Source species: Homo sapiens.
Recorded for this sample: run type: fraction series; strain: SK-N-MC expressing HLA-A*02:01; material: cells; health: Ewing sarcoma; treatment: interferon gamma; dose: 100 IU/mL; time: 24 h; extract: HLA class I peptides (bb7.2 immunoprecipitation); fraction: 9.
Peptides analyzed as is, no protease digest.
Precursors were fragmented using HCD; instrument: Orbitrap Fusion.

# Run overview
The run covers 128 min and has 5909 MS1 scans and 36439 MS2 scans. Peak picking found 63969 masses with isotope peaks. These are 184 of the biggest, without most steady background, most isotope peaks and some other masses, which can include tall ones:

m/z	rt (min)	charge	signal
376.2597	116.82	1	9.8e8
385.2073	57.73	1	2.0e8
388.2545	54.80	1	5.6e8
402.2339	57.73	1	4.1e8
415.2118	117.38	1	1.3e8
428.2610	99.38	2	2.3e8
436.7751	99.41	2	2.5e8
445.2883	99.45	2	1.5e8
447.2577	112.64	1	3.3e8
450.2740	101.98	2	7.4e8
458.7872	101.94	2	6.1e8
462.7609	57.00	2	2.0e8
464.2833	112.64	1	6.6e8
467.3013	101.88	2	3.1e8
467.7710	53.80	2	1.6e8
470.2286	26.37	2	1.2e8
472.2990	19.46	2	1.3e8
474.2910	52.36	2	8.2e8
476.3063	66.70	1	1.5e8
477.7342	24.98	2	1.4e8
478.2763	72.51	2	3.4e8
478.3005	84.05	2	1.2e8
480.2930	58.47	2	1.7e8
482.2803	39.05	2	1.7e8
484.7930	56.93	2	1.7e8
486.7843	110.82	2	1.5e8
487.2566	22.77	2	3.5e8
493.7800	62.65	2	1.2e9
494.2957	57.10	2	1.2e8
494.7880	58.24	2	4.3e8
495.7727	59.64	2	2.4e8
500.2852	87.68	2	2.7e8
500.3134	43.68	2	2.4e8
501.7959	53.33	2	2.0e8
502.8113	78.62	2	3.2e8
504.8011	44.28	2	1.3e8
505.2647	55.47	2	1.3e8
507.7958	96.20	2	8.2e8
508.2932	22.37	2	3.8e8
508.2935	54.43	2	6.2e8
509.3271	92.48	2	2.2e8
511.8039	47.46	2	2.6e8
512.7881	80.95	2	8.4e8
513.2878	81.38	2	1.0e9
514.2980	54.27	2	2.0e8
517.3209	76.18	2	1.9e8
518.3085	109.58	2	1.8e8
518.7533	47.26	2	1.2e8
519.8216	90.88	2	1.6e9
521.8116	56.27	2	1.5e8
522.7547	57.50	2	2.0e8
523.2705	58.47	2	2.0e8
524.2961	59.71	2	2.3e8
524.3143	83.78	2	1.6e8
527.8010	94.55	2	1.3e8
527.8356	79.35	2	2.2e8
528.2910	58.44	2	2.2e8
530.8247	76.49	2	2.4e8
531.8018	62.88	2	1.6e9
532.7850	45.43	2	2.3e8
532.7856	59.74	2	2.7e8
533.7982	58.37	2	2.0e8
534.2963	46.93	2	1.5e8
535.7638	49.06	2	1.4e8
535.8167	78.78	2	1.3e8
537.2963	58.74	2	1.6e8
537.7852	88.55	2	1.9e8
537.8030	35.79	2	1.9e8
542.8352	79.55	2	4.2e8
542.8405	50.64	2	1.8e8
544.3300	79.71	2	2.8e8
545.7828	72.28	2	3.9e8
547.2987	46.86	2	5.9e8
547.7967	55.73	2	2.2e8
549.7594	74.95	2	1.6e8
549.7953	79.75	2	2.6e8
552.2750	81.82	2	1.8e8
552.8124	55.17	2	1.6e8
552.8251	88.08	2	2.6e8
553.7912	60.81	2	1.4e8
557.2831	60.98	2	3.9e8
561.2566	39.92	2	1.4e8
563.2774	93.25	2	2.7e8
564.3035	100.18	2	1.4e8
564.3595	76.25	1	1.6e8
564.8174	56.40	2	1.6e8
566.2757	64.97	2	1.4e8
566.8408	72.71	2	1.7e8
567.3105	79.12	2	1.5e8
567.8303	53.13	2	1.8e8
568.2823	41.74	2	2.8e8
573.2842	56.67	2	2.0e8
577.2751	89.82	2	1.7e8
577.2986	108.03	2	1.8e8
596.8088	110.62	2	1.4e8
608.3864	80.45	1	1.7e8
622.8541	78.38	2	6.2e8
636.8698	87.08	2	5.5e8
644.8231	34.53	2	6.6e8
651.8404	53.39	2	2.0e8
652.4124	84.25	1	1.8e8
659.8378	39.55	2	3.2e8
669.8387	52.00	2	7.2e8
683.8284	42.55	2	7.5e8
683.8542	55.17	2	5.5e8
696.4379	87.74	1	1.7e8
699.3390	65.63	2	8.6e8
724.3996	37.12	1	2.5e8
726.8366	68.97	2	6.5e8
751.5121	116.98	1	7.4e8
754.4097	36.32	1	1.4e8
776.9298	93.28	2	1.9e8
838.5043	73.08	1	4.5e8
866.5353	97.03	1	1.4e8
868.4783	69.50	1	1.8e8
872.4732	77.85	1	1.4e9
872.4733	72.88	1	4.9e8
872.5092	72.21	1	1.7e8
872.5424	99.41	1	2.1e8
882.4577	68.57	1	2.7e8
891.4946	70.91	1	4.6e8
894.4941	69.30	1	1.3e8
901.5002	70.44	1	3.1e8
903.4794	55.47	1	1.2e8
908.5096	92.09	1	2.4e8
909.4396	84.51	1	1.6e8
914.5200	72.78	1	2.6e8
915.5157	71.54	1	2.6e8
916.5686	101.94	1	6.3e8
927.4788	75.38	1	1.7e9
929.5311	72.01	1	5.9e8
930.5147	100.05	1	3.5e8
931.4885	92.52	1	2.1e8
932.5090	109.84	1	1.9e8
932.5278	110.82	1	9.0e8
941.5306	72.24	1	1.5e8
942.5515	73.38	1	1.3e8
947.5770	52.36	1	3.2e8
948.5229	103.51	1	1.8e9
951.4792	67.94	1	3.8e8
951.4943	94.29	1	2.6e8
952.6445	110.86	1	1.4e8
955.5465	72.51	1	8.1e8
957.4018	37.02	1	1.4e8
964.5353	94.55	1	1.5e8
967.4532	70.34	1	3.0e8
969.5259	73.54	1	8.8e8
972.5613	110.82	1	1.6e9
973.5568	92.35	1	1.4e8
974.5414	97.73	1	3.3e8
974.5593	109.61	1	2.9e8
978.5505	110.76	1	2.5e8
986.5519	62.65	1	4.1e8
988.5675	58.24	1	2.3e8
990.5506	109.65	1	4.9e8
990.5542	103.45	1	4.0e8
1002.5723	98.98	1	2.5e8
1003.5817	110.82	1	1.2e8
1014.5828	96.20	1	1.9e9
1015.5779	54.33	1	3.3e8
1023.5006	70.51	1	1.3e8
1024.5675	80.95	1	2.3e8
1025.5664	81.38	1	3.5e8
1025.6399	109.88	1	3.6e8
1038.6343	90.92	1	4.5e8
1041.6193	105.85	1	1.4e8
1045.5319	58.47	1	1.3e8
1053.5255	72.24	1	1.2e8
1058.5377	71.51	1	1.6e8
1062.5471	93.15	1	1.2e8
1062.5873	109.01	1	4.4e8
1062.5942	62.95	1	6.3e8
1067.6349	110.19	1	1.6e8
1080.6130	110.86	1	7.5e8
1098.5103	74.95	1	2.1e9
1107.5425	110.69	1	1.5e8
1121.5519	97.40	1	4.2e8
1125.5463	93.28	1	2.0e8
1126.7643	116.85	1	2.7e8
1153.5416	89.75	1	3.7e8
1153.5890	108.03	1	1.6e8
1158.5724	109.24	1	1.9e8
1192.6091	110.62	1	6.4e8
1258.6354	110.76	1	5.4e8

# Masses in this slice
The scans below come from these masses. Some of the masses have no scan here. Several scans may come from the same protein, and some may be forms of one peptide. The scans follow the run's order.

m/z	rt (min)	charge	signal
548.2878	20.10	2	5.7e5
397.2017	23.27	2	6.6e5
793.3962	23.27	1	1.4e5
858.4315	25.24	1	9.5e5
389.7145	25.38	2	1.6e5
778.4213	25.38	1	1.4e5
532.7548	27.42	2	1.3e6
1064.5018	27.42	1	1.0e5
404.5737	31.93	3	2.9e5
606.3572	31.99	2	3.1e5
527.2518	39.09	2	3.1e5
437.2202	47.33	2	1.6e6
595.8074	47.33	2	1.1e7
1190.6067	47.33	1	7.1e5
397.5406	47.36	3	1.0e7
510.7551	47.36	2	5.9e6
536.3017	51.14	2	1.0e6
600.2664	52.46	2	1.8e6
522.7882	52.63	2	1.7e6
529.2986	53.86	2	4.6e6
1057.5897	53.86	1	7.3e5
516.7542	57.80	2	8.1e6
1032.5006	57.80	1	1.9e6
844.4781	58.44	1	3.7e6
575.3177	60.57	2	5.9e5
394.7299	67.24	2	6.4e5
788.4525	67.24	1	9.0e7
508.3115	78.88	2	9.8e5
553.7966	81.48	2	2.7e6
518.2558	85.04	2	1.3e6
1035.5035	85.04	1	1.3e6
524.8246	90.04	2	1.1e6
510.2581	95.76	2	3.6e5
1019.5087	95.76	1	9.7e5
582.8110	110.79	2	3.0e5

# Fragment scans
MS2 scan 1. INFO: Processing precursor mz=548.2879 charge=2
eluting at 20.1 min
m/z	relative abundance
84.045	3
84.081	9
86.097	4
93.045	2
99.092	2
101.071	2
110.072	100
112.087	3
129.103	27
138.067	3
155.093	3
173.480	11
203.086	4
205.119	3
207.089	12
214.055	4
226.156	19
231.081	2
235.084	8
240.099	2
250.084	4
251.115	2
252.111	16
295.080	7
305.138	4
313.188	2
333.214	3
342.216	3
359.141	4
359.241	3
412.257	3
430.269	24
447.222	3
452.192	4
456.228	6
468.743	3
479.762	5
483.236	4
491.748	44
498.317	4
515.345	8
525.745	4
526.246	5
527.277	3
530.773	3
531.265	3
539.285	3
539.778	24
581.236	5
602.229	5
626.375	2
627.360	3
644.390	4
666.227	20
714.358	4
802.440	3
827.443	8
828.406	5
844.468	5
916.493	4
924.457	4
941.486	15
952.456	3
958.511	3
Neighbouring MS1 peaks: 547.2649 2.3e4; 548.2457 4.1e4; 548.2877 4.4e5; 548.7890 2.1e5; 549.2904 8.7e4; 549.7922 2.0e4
Matched peaks: y_3 359.24; y_4 515.35; y_5 644.39; y_7 844.47; y_8 958.51; y_8 2+ 479.76; b_2 252.11; b_4 452.19; b_5 581.24; b_7 2+ 447.22; y_3-NH3 342.22; y_4-NH3 498.32; y_5-H2O 626.38; y_5-NH3 627.36; y_7-NH3 827.44; y_8-NH3 941.49; b_2-NH3 235.08; b_3-H2O 305.14; precursor-H2O 2+ 539.29; precursor-NH3 2+ 539.78; E-H2O immonium 84.05; L/I immonium 86.10; H immonium 110.07; R-NH3 immonium 112.09
Putative IDs:
* HNAEERRAL | 99%
Source protein: mRNA decay activator protein ZFP36L1 (ZFP36L1, Q07352)

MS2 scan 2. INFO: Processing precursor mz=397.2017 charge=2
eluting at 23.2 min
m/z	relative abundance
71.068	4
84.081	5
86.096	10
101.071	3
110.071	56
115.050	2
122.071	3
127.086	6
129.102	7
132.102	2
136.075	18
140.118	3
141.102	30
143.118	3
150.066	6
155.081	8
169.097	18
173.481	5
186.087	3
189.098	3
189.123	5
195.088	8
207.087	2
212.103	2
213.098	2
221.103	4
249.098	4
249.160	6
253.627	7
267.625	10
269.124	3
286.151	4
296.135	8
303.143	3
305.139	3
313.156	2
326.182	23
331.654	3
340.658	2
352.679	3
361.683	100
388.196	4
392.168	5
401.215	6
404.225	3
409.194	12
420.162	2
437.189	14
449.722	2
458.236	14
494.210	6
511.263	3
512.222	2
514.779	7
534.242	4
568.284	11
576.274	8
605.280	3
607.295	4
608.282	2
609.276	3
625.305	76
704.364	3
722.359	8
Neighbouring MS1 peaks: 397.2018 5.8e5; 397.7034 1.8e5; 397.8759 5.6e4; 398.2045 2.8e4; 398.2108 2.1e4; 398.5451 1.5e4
Matched peaks: y_1 132.10; y_2 189.12; y_3 326.18; y_5 511.26; y_6 568.28; y_7 625.31; y_7 2+ 313.16; y_8 722.36; y_8 2+ 361.68; b_2 169.10; b_7 605.28; b_7 2+ 303.14; b_8 2+ 331.65; y_7-NH3 608.28; a_2 141.10; precursor-H2O 2+ 388.20; internal-GG 115.05; internal-PG-CO 127.09; internal-PG 155.08; internal-GQ 186.09; internal-HG 195.09; internal-PGG 212.10; internal-PGGG 269.12; internal-PGGGQH 534.24; L/I immonium 86.10; Q immonium 101.07; H immonium 110.07
Putative IDs:
* APGGGQHGL | 99%
Source protein: Zinc finger protein ZIC 2 (ZIC2, O95409)

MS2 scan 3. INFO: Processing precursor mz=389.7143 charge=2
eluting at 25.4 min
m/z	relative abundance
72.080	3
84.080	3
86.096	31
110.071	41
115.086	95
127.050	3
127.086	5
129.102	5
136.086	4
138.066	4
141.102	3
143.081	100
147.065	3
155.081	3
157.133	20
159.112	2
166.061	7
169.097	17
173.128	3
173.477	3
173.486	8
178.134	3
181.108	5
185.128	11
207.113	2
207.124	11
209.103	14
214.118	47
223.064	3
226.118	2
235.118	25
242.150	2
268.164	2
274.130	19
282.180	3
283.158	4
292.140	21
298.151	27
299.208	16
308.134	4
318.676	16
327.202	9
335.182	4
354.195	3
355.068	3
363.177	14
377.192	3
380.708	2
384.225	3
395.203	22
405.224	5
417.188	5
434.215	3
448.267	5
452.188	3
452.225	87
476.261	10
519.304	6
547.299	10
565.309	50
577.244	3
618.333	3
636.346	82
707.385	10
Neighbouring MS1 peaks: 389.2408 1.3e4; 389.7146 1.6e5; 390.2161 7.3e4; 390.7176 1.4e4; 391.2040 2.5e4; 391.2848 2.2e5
Matched peaks: y_3 298.15; y_4 395.20; y_5 452.23; y_6 565.31; y_6 2+ 283.16; y_7 636.35; y_7 2+ 318.68; y_8 707.39; y_8 2+ 354.20; b_2 143.08; b_3 214.12; b_4 327.20; b_5 384.23; b_7 618.33; y_4-H2O 377.19; a_2 115.09; a_4 299.21; precursor-H2O 2+ 380.71; internal-GP-CO 127.09; internal-GP 155.08; internal-AL-CO 157.13; internal-HA-CO 181.11; internal-AL 185.13; internal-PH-CO 207.12; internal-HA 209.10; internal-PH 235.12; internal-ALG 242.15; internal-LGP 268.16; internal-GPH 292.14; internal-GPHA 363.18; internal-LGPH 405.22; L/I immonium 86.10; H immonium 110.07
Putative IDs:
* AAALGPHAA | 98%
Source protein: Zinc finger protein ZIC 2 (ZIC2, O95409)

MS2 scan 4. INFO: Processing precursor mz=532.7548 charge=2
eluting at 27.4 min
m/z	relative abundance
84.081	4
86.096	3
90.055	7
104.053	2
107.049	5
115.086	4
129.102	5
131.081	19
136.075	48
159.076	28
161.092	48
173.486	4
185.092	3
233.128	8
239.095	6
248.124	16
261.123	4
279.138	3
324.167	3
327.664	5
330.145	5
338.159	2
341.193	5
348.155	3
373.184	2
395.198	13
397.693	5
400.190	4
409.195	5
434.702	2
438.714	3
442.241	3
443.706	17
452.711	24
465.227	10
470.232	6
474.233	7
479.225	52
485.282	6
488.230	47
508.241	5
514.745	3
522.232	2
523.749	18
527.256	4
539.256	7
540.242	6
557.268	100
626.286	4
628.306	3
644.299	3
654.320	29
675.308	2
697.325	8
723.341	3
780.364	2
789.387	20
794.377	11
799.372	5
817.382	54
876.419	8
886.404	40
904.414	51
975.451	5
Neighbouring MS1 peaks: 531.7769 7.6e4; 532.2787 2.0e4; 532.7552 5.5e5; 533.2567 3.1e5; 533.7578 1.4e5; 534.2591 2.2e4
Matched peaks: y_1 90.06; y_2 161.09; y_3 248.12; y_5 508.24; b_2 185.09; b_3 341.19; b_4 442.24; b_5 557.27; b_5 2+ 279.14; b_6 654.32; b_6 2+ 327.66; b_7 817.38; b_7 2+ 409.20; b_8 904.41; b_8 2+ 452.71; b_9 975.45; b_9 2+ 488.23; b_3-NH3 324.17; b_5-H2O 539.26; b_5-NH3 540.24; b_7-H2O 799.37; b_7-H2O 2+ 400.19; b_8-H2O 886.40; b_8-H2O 2+ 443.71; b_9-H2O 2+ 479.23; a_7 789.39; a_8 876.42; precursor-H2O 2+ 523.75; internal-SA-CO 131.08; internal-SA 159.08; internal-PY-CO 233.13; internal-PY 261.12; internal-PYS-H2O 330.15; internal-PYS 348.16; internal-RTD 373.18; internal-PRTD 470.23; Y immonium 136.08
Putative IDs:
* SPRTDPYSAA | 99%
Source protein: Zinc finger protein ZIC 2 (ZIC2, O95409)

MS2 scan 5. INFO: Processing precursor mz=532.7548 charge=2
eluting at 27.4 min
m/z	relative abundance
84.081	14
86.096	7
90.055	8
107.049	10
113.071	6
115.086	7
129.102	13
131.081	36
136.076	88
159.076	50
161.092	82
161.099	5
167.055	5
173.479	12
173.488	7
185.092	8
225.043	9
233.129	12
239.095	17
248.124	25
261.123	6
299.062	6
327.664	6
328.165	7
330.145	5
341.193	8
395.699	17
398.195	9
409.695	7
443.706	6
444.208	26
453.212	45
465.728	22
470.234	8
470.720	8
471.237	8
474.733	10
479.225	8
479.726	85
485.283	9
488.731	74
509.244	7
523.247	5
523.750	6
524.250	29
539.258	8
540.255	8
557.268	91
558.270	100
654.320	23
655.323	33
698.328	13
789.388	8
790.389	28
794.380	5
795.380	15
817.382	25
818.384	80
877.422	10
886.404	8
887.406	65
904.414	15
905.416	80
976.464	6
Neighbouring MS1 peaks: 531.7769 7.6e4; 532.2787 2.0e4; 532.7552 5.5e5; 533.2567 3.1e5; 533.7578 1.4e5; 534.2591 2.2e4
Same precursor as scan 4 and at about the same time. The peaks in common include scan 4's b_5, b_6, b_6 2+, b_7, b_8, y_1, y_2 and y_3.
Matched peaks: y_1 90.06; y_2 161.09; y_3 248.12; b_2 185.09; b_3 341.19; b_5 557.27; b_6 654.32; b_6 2+ 327.66; b_7 817.38; b_8 904.41; b_5-H2O 539.26; b_8-H2O 886.40; b_8-H2O 2+ 443.71; b_9-H2O 2+ 479.23; a_7 789.39; precursor-H2O 2+ 523.75; internal-SA-CO 131.08; internal-SA 159.08; internal-PY-CO 233.13; internal-PY 261.12; internal-PRTD 470.23; Y immonium 136.08
Putative IDs:
* SPRTDPYSAA | 99%
Source protein: Zinc finger protein ZIC 2 (ZIC2, O95409)

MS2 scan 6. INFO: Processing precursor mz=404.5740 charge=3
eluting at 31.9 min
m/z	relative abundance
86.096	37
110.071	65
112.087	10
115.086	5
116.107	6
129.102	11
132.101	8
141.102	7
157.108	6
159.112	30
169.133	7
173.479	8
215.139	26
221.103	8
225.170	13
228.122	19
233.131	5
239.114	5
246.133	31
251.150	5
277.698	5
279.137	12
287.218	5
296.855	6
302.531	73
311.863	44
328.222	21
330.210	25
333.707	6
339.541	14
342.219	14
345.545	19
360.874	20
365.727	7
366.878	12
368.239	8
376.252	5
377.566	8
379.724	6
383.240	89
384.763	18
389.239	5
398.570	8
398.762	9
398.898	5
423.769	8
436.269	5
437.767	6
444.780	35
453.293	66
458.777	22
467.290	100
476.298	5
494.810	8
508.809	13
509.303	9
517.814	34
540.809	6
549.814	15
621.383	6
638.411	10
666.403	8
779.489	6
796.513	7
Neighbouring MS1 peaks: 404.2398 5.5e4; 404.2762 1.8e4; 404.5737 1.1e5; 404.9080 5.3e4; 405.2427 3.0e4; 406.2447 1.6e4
Matched peaks: y_1 132.10; y_2 279.14; b_4 2+ 277.70; b_5 2+ 342.22; b_6 796.51; b_6 2+ 398.76; b_7 2+ 467.29; b_8 2+ 540.81; y_2-CH4SO 215.14; b_5-NH3 666.40; b_5-NH3 2+ 333.71; b_6-NH3 779.49; b_7-NH3 2+ 458.78; precursor-CH4SO 3+ 383.24; precursor-H2O 3+ 398.57; precursor-NH3 3+ 398.90; L/I immonium 86.10; H immonium 110.07; R-NH3 immonium 112.09
Putative IDs:
* RLKRELHM(ox)L | 98%
Source protein: Ubiquitin-conjugating enzyme E2 T (UBE2T, Q9NPD8)

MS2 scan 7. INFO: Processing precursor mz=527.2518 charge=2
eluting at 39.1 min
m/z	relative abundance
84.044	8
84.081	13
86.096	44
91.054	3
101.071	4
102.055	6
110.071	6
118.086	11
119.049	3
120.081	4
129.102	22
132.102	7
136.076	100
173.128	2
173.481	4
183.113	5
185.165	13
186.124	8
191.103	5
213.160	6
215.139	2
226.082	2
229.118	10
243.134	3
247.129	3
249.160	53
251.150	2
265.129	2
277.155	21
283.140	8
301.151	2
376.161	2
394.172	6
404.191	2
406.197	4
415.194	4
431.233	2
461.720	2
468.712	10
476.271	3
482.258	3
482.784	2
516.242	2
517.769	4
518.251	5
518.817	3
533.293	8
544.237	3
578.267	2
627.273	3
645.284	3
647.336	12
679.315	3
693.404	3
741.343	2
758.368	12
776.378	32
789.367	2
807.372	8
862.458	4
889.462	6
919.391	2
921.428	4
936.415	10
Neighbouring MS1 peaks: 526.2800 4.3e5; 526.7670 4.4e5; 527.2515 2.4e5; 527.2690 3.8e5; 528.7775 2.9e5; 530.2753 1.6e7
Matched peaks: none made
Putative IDs: unknown

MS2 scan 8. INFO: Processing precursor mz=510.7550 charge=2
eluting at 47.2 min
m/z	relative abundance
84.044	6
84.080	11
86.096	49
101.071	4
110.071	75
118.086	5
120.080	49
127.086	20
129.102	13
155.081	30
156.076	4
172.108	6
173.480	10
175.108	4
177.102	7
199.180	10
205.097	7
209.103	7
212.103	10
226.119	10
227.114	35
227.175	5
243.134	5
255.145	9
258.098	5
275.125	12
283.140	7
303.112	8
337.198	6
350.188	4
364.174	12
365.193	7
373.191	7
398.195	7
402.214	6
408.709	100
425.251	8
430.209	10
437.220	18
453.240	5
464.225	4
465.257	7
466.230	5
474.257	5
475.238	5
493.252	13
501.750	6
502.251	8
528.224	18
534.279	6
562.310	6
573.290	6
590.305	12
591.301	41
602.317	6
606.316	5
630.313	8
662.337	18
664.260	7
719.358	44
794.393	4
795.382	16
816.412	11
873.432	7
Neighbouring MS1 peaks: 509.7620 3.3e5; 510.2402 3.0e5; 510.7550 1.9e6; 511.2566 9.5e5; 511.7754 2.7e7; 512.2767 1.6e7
Matched peaks: y_2 227.11; y_3 364.17; y_5 534.28; y_6 591.30; y_7 662.34; y_8 719.36; y_9 816.41; y_9 2+ 408.71; y_10 873.43; y_10 2+ 437.22; b_2 205.10; b_5 430.21; b_9 794.39; b_10 2+ 466.23; y_2-H2O 209.10; a_2 177.10; a_5 402.21; precursor-H2O 2+ 501.75; internal-GP-CO 127.09; internal-GP 155.08; internal-GPG 212.10; internal-PGA 226.12; internal-HH 275.13; internal-GPGA 283.14; internal-GGLH 365.19; L/I immonium 86.10; H immonium 110.07; F immonium 120.08
Putative IDs:
* FGPGAGGLHHA | 99%
Source protein: Zinc finger protein ZIC 2 (ZIC2, O95409)

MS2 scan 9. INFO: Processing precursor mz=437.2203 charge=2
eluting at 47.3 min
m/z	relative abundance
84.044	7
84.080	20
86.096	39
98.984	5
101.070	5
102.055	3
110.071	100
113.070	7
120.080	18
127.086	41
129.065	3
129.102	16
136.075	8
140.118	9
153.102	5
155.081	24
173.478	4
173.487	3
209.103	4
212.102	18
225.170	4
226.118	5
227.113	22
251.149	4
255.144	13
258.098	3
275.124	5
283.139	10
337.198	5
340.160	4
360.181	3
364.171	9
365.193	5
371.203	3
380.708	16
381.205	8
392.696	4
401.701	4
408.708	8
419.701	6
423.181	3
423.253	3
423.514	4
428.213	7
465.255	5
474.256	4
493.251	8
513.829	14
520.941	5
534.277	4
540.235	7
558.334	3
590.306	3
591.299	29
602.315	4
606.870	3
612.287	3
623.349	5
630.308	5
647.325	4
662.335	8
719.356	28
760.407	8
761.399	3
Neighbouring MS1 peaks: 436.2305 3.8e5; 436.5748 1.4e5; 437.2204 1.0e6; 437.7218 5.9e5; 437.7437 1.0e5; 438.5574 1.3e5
Relative to scan 8, the neutral mass is about 147.07 Da lighter. The peaks in common include that scan's y_2, y_3, y_5, y_6, y_7, y_8 and y_9 2+. Shifted by that mass, divided by the ion's charge: that scan's b_5 to 283.14 (b_4 here), b_9 to 647.33 (b_8 here), b_10 2+ to 392.70 (b_9 2+ here).
Matched peaks: y_2 227.11; y_3 364.17; y_5 534.28; y_6 591.30; y_7 662.34; y_8 719.36; y_8 2+ 360.18; y_9 2+ 408.71; b_2 155.08; b_3 212.10; b_4 283.14; b_5 340.16; b_8 647.33; b_9 2+ 392.70; y_2-H2O 209.10; a_2 127.09; a_4 255.14; precursor-H2O 2+ 428.21; internal-GA-CO 101.07; internal-GA 129.07; internal-PGA 226.12; internal-LH 251.15; internal-HH 275.12; internal-GGLH 365.19; L/I immonium 86.10; H immonium 110.07
Putative IDs:
* GPGAGGLHHA | 99%
Source protein: Zinc finger protein ZIC 2 (ZIC2, O95409)

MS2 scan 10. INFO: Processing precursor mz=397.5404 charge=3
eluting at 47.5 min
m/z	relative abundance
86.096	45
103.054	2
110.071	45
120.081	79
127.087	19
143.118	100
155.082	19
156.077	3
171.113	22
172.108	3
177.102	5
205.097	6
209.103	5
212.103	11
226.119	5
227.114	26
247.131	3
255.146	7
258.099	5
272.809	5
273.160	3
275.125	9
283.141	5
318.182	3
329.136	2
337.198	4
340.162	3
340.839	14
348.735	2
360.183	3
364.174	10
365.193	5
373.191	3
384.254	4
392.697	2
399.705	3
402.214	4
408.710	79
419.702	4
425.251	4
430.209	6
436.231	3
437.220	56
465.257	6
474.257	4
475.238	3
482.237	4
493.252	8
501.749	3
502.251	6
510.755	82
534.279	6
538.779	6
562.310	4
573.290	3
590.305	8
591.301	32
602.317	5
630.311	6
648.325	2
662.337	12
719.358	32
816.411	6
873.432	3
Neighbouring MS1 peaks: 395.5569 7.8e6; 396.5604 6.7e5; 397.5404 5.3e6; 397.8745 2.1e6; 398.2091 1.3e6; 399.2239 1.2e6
Compared with scan 8, the neutral mass is about 170.10 Da heavier. Shared peaks include scan 8's y_5, y_6, y_7, y_8, y_9, y_9 2+, y_10 and y_10 2+.
Matched peaks: y_2 227.11; y_3 364.17; y_5 534.28; y_6 591.30; y_7 662.34; y_8 719.36; y_8 2+ 360.18; y_9 816.41; y_9 2+ 408.71; y_10 873.43; y_10 2+ 437.22; y_11 2+ 510.76; y_11 3+ 340.84; b_2 171.11; b_3 318.18; y_2-H2O 209.10; a_2 143.12; internal-GP-CO 127.09; internal-GP 155.08; internal-FG-CO 177.10; internal-FG 205.10; internal-GPG 212.10; internal-PGA 226.12; internal-HH-CO 247.13; internal-HH 275.13; internal-GPGA 283.14; internal-PGAGG 340.16; internal-GGLH 365.19; L/I immonium 86.10; H immonium 110.07; F immonium 120.08
Putative IDs:
* GLFGPGAGGLHHA | 99%
Source protein: Zinc finger protein ZIC 2 (ZIC2, O95409)

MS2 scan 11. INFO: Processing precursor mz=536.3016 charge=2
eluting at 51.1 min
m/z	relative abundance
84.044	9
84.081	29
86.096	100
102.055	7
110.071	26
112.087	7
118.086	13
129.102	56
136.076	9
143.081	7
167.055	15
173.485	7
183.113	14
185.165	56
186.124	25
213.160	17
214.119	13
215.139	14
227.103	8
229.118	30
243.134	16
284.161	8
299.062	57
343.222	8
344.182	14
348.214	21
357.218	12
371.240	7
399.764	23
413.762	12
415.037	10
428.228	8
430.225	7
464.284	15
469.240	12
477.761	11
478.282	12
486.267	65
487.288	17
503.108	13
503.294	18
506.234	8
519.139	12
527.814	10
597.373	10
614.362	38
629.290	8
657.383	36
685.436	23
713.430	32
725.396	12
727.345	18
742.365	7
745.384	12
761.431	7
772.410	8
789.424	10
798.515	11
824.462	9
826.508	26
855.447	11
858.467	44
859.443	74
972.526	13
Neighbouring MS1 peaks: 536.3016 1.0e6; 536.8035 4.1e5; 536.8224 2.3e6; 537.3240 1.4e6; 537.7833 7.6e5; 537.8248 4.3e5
Matched peaks: y_1 118.09; y_5 657.38; y_6 772.41; y_7 859.44; y_7 2+ 430.23; y_8 972.53; b_2 213.16; b_7 855.45; b_7 2+ 428.23; b_8 2+ 477.76; a_2 185.17; internal-SDFR 506.23; L/I immonium 86.10; H immonium 110.07; R-NH3 immonium 112.09
Putative IDs:
* VLSDFRHVV | 99%
Source protein: TBC1 domain family member 20 (TBC1D20, Q96BZ9)

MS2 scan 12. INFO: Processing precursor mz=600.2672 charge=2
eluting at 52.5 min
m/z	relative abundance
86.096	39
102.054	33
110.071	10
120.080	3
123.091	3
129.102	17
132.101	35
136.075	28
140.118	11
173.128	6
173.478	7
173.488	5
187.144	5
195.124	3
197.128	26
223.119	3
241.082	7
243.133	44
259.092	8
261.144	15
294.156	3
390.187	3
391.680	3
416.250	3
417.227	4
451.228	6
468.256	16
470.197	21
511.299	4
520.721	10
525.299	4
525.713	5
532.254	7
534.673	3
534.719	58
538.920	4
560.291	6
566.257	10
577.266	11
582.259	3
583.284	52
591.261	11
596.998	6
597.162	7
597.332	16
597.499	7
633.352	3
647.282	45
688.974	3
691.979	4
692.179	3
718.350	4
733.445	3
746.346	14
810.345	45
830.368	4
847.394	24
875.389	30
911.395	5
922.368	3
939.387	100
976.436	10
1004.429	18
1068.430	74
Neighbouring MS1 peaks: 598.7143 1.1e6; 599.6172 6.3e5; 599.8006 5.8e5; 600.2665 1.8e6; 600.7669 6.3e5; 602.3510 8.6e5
Matched peaks: y_1 132.10; y_2 261.14; y_3 390.19; b_3 417.23; b_4 532.25; b_5 647.28; b_6 810.35; b_7 939.39; b_7 2+ 470.20; b_8 1068.43; b_8 2+ 534.72; y_2-H2O 243.13; b_4-CH4SO 468.26; b_5-CH4SO 583.28; b_6-CH4SO 746.35; b_7-CH4SO 875.39; b_7-NH3 922.37; b_8-CH4SO 1004.43; b_8-H2O 2+ 525.71; a_7 911.40; precursor-H2O 2+ 591.26; internal-EE-H2O 241.08; internal-EE 259.09; L/I immonium 86.10; E immonium 102.05; Y immonium 136.08
Putative IDs:
* RM(ox)LDDYEEI | 99%
Source protein: Cullin-9 (CUL9, Q8IWT3) (or a close relative)

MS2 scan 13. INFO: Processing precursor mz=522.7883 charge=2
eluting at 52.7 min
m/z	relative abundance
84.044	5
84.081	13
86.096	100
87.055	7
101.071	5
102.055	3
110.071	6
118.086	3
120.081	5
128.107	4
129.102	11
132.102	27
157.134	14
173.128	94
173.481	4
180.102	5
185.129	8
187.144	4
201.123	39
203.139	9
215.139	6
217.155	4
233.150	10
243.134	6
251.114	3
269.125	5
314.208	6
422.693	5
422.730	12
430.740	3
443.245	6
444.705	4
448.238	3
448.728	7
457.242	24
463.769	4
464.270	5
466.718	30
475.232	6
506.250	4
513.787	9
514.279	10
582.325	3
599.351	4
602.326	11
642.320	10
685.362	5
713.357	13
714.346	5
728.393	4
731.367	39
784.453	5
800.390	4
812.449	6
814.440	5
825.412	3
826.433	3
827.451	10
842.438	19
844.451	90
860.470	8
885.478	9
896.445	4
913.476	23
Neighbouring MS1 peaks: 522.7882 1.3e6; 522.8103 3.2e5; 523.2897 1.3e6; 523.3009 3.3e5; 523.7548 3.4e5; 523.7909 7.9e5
Matched peaks: y_1 132.10; y_2 203.14; y_5 602.33; y_6 731.37; y_7 844.45; y_7 2+ 422.73; b_2 201.12; b_3 314.21; b_4 443.25; b_5 599.35; b_6 728.39; b_7 842.44; b_8 913.48; b_8 2+ 457.24; y_2-H2O 185.13; y_6-H2O 713.36; y_6-NH3 714.35; b_5-NH3 582.33; b_7-NH3 825.41; b_8-NH3 896.45; b_8-H2O 2+ 448.24; b_8-NH3 2+ 448.73; a_2 173.13; a_7 814.44; a_8 885.48; precursor-H2O 2+ 513.79; precursor-NH3 2+ 514.28; internal-LE-CO 215.14; internal-LE 243.13; E-H2O immonium 84.04; L/I immonium 86.10; N immonium 87.06; E immonium 102.06
Putative IDs:
* SLLERENAL | 99%
Source protein: TSC22 domain family protein 2 (TSC22D2, O75157)

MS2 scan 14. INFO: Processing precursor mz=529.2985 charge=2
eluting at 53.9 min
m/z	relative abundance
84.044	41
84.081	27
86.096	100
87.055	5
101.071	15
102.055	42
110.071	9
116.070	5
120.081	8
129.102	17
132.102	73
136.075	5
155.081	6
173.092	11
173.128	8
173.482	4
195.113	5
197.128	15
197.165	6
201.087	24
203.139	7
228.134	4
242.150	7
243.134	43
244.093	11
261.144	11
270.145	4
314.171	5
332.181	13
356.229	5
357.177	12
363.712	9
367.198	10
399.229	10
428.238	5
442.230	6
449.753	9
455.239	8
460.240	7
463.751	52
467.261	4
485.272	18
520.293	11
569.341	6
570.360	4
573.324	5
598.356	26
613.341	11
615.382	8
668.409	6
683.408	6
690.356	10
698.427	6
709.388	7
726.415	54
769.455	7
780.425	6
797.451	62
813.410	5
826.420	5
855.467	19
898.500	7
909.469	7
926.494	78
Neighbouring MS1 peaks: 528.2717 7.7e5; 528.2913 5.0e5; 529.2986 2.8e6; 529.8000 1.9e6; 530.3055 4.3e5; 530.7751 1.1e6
Matched peaks: y_1 132.10; y_2 261.14; y_3 332.18; y_4 460.24; y_5 573.32; b_3 356.23; b_4 485.27; b_5 598.36; b_6 726.42; b_6 2+ 363.71; b_7 797.45; b_7 2+ 399.23; b_8 926.49; b_8 2+ 463.75; y_2-H2O 243.13; y_3-H2O 314.17; y_4-H2O 442.23; b_4-H2O 467.26; b_6-NH3 709.39; b_7-NH3 780.43; b_8-NH3 909.47; b_8-NH3 2+ 455.24; a_5 570.36; a_7 769.46; a_8 898.50; precursor-H2O 2+ 520.29; internal-AE-CO 173.09; internal-AE 201.09; internal-IN 228.13; internal-LQ 242.15; internal-NE 244.09; internal-INE 357.18; E-H2O immonium 84.04; K-NH3 immonium 84.08; L/I immonium 86.10; N immonium 87.06; Q immonium 101.07; E immonium 102.06
Putative IDs:
* KINELQAEL | 99%
Source protein: Protein diaphanous homolog 3 (DIAPH3, Q9NSV4)

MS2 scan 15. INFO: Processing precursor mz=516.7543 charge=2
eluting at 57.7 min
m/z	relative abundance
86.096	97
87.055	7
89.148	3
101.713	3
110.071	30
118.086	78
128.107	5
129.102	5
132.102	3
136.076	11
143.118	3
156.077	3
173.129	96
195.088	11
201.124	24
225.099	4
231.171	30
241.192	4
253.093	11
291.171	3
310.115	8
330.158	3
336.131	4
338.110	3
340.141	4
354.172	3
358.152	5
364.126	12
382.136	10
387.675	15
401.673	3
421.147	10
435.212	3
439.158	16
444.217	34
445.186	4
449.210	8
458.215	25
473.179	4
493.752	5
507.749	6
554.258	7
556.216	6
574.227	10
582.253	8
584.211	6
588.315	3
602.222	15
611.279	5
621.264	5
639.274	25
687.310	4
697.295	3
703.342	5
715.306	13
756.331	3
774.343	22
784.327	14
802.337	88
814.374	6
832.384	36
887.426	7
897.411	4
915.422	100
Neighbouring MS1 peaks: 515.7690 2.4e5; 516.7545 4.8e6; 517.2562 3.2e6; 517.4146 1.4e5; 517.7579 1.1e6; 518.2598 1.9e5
Matched peaks: y_1 118.09; y_2 231.17; y_5 588.32; y_6 703.34; y_7 832.38; b_2 201.12; b_5 582.25; b_6 639.27; b_7 802.34; b_7 2+ 401.67; b_8 915.42; b_8 2+ 458.22; y_7-H2O 814.37; b_6-H2O 621.26; b_7-H2O 784.33; b_8-H2O 897.41; b_8-H2O 2+ 449.21; a_2 173.13; a_5 554.26; a_6 611.28; a_7 774.34; a_8 887.43; precursor-H2O 2+ 507.75; internal-HG 195.09; internal-DH-CO 225.10; internal-DH 253.09; internal-DHG 310.12; internal-HGY 358.15; internal-EDH-H2O 364.13; internal-EDH 382.14; internal-EDHG 439.16; internal-DHGY 473.18; L/I immonium 86.10; H immonium 110.07; Y immonium 136.08
Putative IDs:
* SLEDHGYLV | 99%
Source protein: Protein RRP5 homolog (PDCD11, Q14690)

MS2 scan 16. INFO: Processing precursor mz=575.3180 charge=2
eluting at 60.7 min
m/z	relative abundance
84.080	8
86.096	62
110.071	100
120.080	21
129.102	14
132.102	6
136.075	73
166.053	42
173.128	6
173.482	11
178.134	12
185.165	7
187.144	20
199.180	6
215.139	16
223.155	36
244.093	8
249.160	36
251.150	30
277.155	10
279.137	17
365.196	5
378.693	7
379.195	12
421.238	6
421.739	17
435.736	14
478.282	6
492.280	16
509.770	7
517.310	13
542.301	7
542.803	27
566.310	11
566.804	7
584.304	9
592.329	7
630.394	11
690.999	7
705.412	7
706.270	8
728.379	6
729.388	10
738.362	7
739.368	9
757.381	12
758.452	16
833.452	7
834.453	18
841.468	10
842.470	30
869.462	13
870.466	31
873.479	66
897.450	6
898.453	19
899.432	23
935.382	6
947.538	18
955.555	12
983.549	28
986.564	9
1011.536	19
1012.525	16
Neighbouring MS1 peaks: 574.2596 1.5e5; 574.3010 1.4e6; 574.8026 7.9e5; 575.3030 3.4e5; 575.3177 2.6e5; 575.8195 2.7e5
Matched peaks: y_1 132.10; y_4 517.31; y_5 630.39; y_6 758.45; y_7 873.48; y_8 986.56; b_2 277.16; b_8 2+ 509.77; y_2-H2O 215.14; a_2 249.16; precursor-H2O 2+ 566.31; precursor-NH3 2+ 566.80; L/I immonium 86.10; Y immonium 136.08
Putative IDs:
* YLDQIRQTI | 99%
Source protein: Histone deacetylase 3 (HDAC3, O15379)

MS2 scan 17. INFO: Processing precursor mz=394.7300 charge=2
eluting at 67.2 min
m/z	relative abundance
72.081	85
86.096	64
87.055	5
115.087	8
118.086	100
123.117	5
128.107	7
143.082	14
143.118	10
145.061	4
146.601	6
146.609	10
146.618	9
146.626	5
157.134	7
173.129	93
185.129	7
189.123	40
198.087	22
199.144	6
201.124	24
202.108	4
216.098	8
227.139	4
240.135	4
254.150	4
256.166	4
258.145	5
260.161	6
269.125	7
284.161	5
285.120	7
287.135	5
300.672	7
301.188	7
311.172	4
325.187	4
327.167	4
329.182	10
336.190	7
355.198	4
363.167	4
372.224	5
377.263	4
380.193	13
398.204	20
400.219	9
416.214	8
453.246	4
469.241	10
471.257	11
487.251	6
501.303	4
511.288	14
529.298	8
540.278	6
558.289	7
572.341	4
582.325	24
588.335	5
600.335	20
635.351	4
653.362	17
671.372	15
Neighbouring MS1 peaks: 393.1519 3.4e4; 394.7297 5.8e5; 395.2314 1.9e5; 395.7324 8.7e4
Matched peaks: y_1 118.09; y_2 189.12; y_3 260.16; y_7 588.34; b_2 201.12; b_3 258.15; b_5 416.21; b_6 529.30; b_7 600.34; b_8 671.37; b_3-H2O 240.14; b_4-H2O 327.17; b_5-H2O 398.20; b_6-H2O 511.29; b_7-H2O 582.33; b_8-H2O 653.36; a_2 173.13; a_6 501.30; a_7 572.34; internal-AA-CO 115.09; internal-AA 143.08; internal-GS 145.06; internal-AI-CO 157.13; internal-AI 185.13; internal-GSA-H2O 198.09; internal-GSA 216.10; internal-AIA 256.17; internal-IGSA 329.18; V immonium 72.08; L/I immonium 86.10
Putative IDs:
* SIGSAIAAV | 98%
Source protein: Interferon alpha-inducible protein 27, mitochondrial (IFI27, P40305)

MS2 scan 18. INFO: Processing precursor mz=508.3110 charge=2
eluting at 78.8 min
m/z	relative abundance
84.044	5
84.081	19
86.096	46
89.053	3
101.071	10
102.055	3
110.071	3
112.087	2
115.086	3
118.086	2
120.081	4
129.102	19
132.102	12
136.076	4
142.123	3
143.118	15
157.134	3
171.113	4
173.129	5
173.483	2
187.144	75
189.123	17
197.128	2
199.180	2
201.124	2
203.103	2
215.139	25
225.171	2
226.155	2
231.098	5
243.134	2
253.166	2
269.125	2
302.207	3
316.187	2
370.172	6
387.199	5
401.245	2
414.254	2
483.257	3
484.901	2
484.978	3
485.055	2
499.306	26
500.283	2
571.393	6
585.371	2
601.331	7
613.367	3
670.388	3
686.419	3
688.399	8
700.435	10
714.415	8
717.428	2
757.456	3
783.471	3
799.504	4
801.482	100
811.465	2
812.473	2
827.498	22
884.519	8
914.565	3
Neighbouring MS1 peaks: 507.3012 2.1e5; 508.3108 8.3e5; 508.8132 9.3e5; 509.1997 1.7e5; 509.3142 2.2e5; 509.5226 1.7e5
Matched peaks: y_1 132.10; y_2 189.12; y_3 302.21; y_5 571.39; y_6 700.44; y_7 801.48; y_7 2+ 401.25; y_8 914.57; b_2 215.14; b_3 316.19; b_5 601.33; b_6 714.42; b_7 827.50; b_7 2+ 414.25; b_8 884.52; y_2-H2O 171.11; y_7-H2O 783.47; b_2-H2O 197.13; a_2 187.14; a_6 686.42; a_7 799.50; precursor-H2O 2+ 499.31; internal-TE-CO 203.10; internal-TE 231.10; internal-TER 387.20; internal-LTER 500.28; E-H2O immonium 84.04; L/I immonium 86.10; E immonium 102.06; R-NH3 immonium 112.09
Putative IDs:
* TLTERLLGI | 99%
Source protein: Peroxisome biogenesis factor 2 (PEX2, P28328)

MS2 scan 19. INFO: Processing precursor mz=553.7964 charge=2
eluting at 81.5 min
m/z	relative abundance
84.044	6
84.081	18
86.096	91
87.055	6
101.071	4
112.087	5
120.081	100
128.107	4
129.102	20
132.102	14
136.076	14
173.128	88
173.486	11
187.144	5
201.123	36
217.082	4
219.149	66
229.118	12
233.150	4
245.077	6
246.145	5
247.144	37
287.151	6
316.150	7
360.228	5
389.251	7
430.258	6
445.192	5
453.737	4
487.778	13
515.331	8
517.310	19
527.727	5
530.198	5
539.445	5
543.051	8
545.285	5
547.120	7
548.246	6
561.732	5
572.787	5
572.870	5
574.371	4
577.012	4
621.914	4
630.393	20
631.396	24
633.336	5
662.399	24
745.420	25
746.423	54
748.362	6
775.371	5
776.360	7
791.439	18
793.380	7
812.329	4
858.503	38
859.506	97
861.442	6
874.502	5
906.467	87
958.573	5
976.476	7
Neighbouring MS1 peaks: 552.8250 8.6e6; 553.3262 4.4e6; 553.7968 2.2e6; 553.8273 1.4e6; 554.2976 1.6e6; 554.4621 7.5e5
Matched peaks: y_1 132.10; y_2 246.15; y_4 515.33; y_5 662.40; y_6 791.44; y_7 906.47; y_7 2+ 453.74; b_2 201.12; b_3 316.15; b_4 445.19; b_6 748.36; b_7 861.44; y_2-NH3 229.12; a_2 173.13; precursor-NH3 2+ 545.29; internal-DE-CO 217.08; internal-DE 245.08; internal-DEFR 548.25; E-H2O immonium 84.04; L/I immonium 86.10; N immonium 87.06; R-NH3 immonium 112.09; F immonium 120.08
Putative IDs:
* SLDEFRINI | 99%
Source protein: Uncharacterized protein C19orf44 (C19orf44, Q9H6X5)
Likely interfering peptide: FVIDLQTRL (2+, m/z 552.82): b_2 247.14; b_3 360.23; y_3 389.25; y_4 517.31; y_5 630.39; y_6 745.42; y_7 858.50

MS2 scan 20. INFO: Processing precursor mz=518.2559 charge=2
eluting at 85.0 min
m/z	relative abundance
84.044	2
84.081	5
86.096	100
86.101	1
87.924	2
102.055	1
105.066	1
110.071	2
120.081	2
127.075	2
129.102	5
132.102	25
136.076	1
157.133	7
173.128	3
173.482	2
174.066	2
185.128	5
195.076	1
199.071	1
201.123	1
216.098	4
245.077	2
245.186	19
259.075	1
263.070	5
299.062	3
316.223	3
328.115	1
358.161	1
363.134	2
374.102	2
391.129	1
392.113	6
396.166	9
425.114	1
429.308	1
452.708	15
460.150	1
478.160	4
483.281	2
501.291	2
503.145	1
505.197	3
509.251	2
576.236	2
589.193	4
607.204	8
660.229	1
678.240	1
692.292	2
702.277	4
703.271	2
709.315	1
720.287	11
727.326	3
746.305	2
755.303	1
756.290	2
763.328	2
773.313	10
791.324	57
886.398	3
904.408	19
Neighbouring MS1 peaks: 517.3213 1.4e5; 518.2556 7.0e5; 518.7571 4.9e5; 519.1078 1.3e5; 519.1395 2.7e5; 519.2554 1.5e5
Matched peaks: y_1 132.10; y_2 245.19; y_3 316.22; y_4 429.31; b_2 216.10; b_3 363.13; b_4 478.16; b_5 607.20; b_6 720.29; b_7 791.32; b_8 904.41; b_2-NH3 199.07; b_4-H2O 460.15; b_5-H2O 589.19; b_6-H2O 702.28; b_7-CH4SO 727.33; b_7-H2O 773.31; b_8-H2O 886.40; a_6 692.29; a_7 763.33; precursor-H2O 2+ 509.25; internal-LA-CO 157.13; internal-LA 185.13; internal-DE 245.08; internal-M(ox)D 263.07; internal-DEL 358.16; internal-M(ox)DE-H2O 374.10; internal-QM(ox)D 391.13; internal-M(ox)DE 392.11; internal-M(ox)DEL 505.20; E-H2O immonium 84.04; L/I immonium 86.10; E immonium 102.06
Putative IDs:
* SQM(ox)DELALL | 99%
Source protein: Protein RRP5 homolog (PDCD11, Q14690)

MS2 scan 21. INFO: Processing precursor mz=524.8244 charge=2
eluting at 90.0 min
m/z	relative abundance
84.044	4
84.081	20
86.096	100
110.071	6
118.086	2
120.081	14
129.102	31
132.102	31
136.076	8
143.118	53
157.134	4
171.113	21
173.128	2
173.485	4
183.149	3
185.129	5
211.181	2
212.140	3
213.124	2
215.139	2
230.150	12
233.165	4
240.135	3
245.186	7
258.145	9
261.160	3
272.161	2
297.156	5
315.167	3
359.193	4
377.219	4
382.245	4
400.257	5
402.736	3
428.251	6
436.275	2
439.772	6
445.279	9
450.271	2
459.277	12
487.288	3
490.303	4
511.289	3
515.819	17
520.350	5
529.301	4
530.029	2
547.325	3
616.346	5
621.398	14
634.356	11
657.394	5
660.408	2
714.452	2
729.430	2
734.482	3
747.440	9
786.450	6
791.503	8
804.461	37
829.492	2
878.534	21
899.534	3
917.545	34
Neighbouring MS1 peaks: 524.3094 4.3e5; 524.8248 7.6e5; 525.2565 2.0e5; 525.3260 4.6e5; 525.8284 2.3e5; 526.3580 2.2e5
Matched peaks: y_1 132.10; y_2 245.19; y_4 520.35; y_5 621.40; y_6 734.48; y_7 791.50; y_8 878.53; y_8 2+ 439.77; b_2 171.11; b_3 258.15; b_4 315.17; b_5 428.25; b_6 529.30; b_7 657.39; b_8 804.46; b_8 2+ 402.74; b_9 917.55; b_9 2+ 459.28; b_3-H2O 240.14; b_4-H2O 297.16; b_6-H2O 511.29; b_8-H2O 786.45; b_9-H2O 899.53; b_9-H2O 2+ 450.27; a_2 143.12; a_3 230.15; a_5 400.26; precursor-H2O 2+ 515.82; internal-LT 215.14; internal-FI-CO 233.17; internal-FI 261.16; internal-GLT 272.16; internal-SGLT 359.19; internal-TKF 377.22; internal-LTKF 490.30; K-NH3 immonium 84.08; L/I immonium 86.10; F immonium 120.08
Putative IDs:
* GLSGLTKFIL | 99%
Source protein: Interferon alpha-inducible protein 27, mitochondrial (IFI27, P40305)

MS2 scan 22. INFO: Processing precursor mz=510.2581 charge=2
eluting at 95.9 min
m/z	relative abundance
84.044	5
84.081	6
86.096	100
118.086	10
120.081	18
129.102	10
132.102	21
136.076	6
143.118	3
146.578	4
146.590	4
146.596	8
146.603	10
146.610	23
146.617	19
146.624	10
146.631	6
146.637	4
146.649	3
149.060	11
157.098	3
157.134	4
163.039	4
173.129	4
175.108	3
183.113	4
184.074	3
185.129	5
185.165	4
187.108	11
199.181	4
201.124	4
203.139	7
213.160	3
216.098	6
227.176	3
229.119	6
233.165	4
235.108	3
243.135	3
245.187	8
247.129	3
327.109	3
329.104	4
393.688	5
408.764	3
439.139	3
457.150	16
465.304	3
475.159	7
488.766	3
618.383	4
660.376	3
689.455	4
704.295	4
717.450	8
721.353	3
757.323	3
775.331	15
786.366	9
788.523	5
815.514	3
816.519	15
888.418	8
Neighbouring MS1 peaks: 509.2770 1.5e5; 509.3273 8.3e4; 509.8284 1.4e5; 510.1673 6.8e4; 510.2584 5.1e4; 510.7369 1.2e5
Compared with scan 20, the neutral mass is about 16.00 Da lighter. Recurring here: that scan's b_2, y_1 and y_2. Moved by the same mass: that scan's b_6 to 704.30, b_7 to 775.33, b_8 to 888.42.
Matched peaks: y_1 132.10; y_2 245.19; b_2 216.10; b_6 704.30; b_7 775.33; b_8 888.42; y_2-H2O 227.18; b_7-H2O 757.32; E-H2O immonium 84.04; L/I immonium 86.10
Putative IDs:
* SQMDELALL | 90%
Source protein: Protein RRP5 homolog (PDCD11, Q14690)

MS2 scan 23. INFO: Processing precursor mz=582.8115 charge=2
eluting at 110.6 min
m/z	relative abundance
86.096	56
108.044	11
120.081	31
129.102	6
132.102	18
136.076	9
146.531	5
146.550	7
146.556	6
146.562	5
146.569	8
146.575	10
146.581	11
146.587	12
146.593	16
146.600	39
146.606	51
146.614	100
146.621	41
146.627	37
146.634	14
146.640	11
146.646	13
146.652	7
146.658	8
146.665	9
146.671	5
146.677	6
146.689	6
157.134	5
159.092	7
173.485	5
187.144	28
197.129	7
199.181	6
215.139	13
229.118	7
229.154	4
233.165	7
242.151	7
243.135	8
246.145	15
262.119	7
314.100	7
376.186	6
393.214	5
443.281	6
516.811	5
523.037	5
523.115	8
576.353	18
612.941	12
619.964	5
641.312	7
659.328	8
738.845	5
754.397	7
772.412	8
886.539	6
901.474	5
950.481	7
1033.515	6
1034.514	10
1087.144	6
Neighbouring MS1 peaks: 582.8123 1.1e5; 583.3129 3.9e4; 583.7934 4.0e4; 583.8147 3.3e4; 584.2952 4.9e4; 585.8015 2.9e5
Matched peaks: y_1 132.10; y_2 246.15; y_3 393.21; y_8 950.48; b_2 215.14; b_6 659.33; b_7 772.41; b_9 1033.52; y_2-NH3 229.12; y_3-NH3 376.19; b_2-H2O 197.13; b_6-H2O 641.31; b_7-H2O 754.40; b_8-H2O 901.47; a_2 187.14; L/I immonium 86.10; F immonium 120.08
Putative IDs:
* TIIDDTIFNL | 99%
Source protein: NPC intracellular cholesterol transporter 1 (NPC1, O15118)

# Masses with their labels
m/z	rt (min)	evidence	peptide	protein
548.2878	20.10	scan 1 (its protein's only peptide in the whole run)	HNAEERRAL	ZFP36L1 (rests on one peptide)
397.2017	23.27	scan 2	APGGGQHGL	ZIC2
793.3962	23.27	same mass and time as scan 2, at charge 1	APGGGQHGL	ZIC2
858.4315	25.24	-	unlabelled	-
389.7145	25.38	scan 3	AAALGPHAA	ZIC2
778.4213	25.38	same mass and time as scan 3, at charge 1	AAALGPHAA	ZIC2
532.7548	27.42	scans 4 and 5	SPRTDPYSAA	ZIC2
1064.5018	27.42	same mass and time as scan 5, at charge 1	SPRTDPYSAA	ZIC2
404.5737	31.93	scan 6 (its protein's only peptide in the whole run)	RLKRELHM(ox)L	UBE2T (rests on one peptide)
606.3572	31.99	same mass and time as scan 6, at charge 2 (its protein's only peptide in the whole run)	RLKRELHM(ox)L	UBE2T (rests on one peptide)
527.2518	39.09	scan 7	unlabelled	-
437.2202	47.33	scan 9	GPGAGGLHHA	ZIC2
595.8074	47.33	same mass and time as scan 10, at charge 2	GLFGPGAGGLHHA	ZIC2
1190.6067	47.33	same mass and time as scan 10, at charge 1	GLFGPGAGGLHHA	ZIC2
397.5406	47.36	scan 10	GLFGPGAGGLHHA	ZIC2
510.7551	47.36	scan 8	FGPGAGGLHHA	ZIC2
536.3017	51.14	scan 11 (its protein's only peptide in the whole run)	VLSDFRHVV	TBC1D20 (rests on one peptide)
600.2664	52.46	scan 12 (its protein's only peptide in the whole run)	RM(ox)LDDYEEI	CUL9 (or a close relative) (rests on one peptide)
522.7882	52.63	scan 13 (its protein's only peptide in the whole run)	SLLERENAL	TSC22D2 (rests on one peptide)
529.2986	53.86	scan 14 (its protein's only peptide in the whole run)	KINELQAEL	DIAPH3 (rests on one peptide)
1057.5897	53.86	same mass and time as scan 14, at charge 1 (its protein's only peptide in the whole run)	KINELQAEL	DIAPH3 (rests on one peptide)
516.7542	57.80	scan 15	SLEDHGYLV	PDCD11
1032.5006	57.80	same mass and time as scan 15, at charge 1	SLEDHGYLV	PDCD11
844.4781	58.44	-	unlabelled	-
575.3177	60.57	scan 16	YLDQIRQTI	HDAC3
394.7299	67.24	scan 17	SIGSAIAAV	IFI27
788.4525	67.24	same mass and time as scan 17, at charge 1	SIGSAIAAV	IFI27
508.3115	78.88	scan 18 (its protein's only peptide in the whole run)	TLTERLLGI	PEX2 (rests on one peptide)
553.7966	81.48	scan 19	SLDEFRINI	C19orf44
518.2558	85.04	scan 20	SQM(ox)DELALL	PDCD11
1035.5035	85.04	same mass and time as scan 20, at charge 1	SQM(ox)DELALL	PDCD11
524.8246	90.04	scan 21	GLSGLTKFIL	IFI27
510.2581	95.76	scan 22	SQMDELALL	PDCD11
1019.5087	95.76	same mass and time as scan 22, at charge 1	SQMDELALL	PDCD11
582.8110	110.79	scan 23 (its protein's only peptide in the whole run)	TIIDDTIFNL	NPC1 (rests on one peptide)

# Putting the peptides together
- Scans 2, 3, 4, 5, 8, 9 and 10: 6 peptides of Zinc finger protein ZIC 2 (ZIC2, O95409). These scans cover residues 95-103, 130-149 and 199-208 of its 532 residues.
- Scans 15, 20 and 22: 2 peptides of Protein RRP5 homolog (PDCD11, Q14690). These scans cover residues 196-204 and 425-433 of its 1871 residues.
- Scans 17 and 21: 2 peptides of Interferon alpha-inducible protein 27, mitochondrial (IFI27, P40305). These scans cover residues 98-107 and 109-117 of its 122 residues.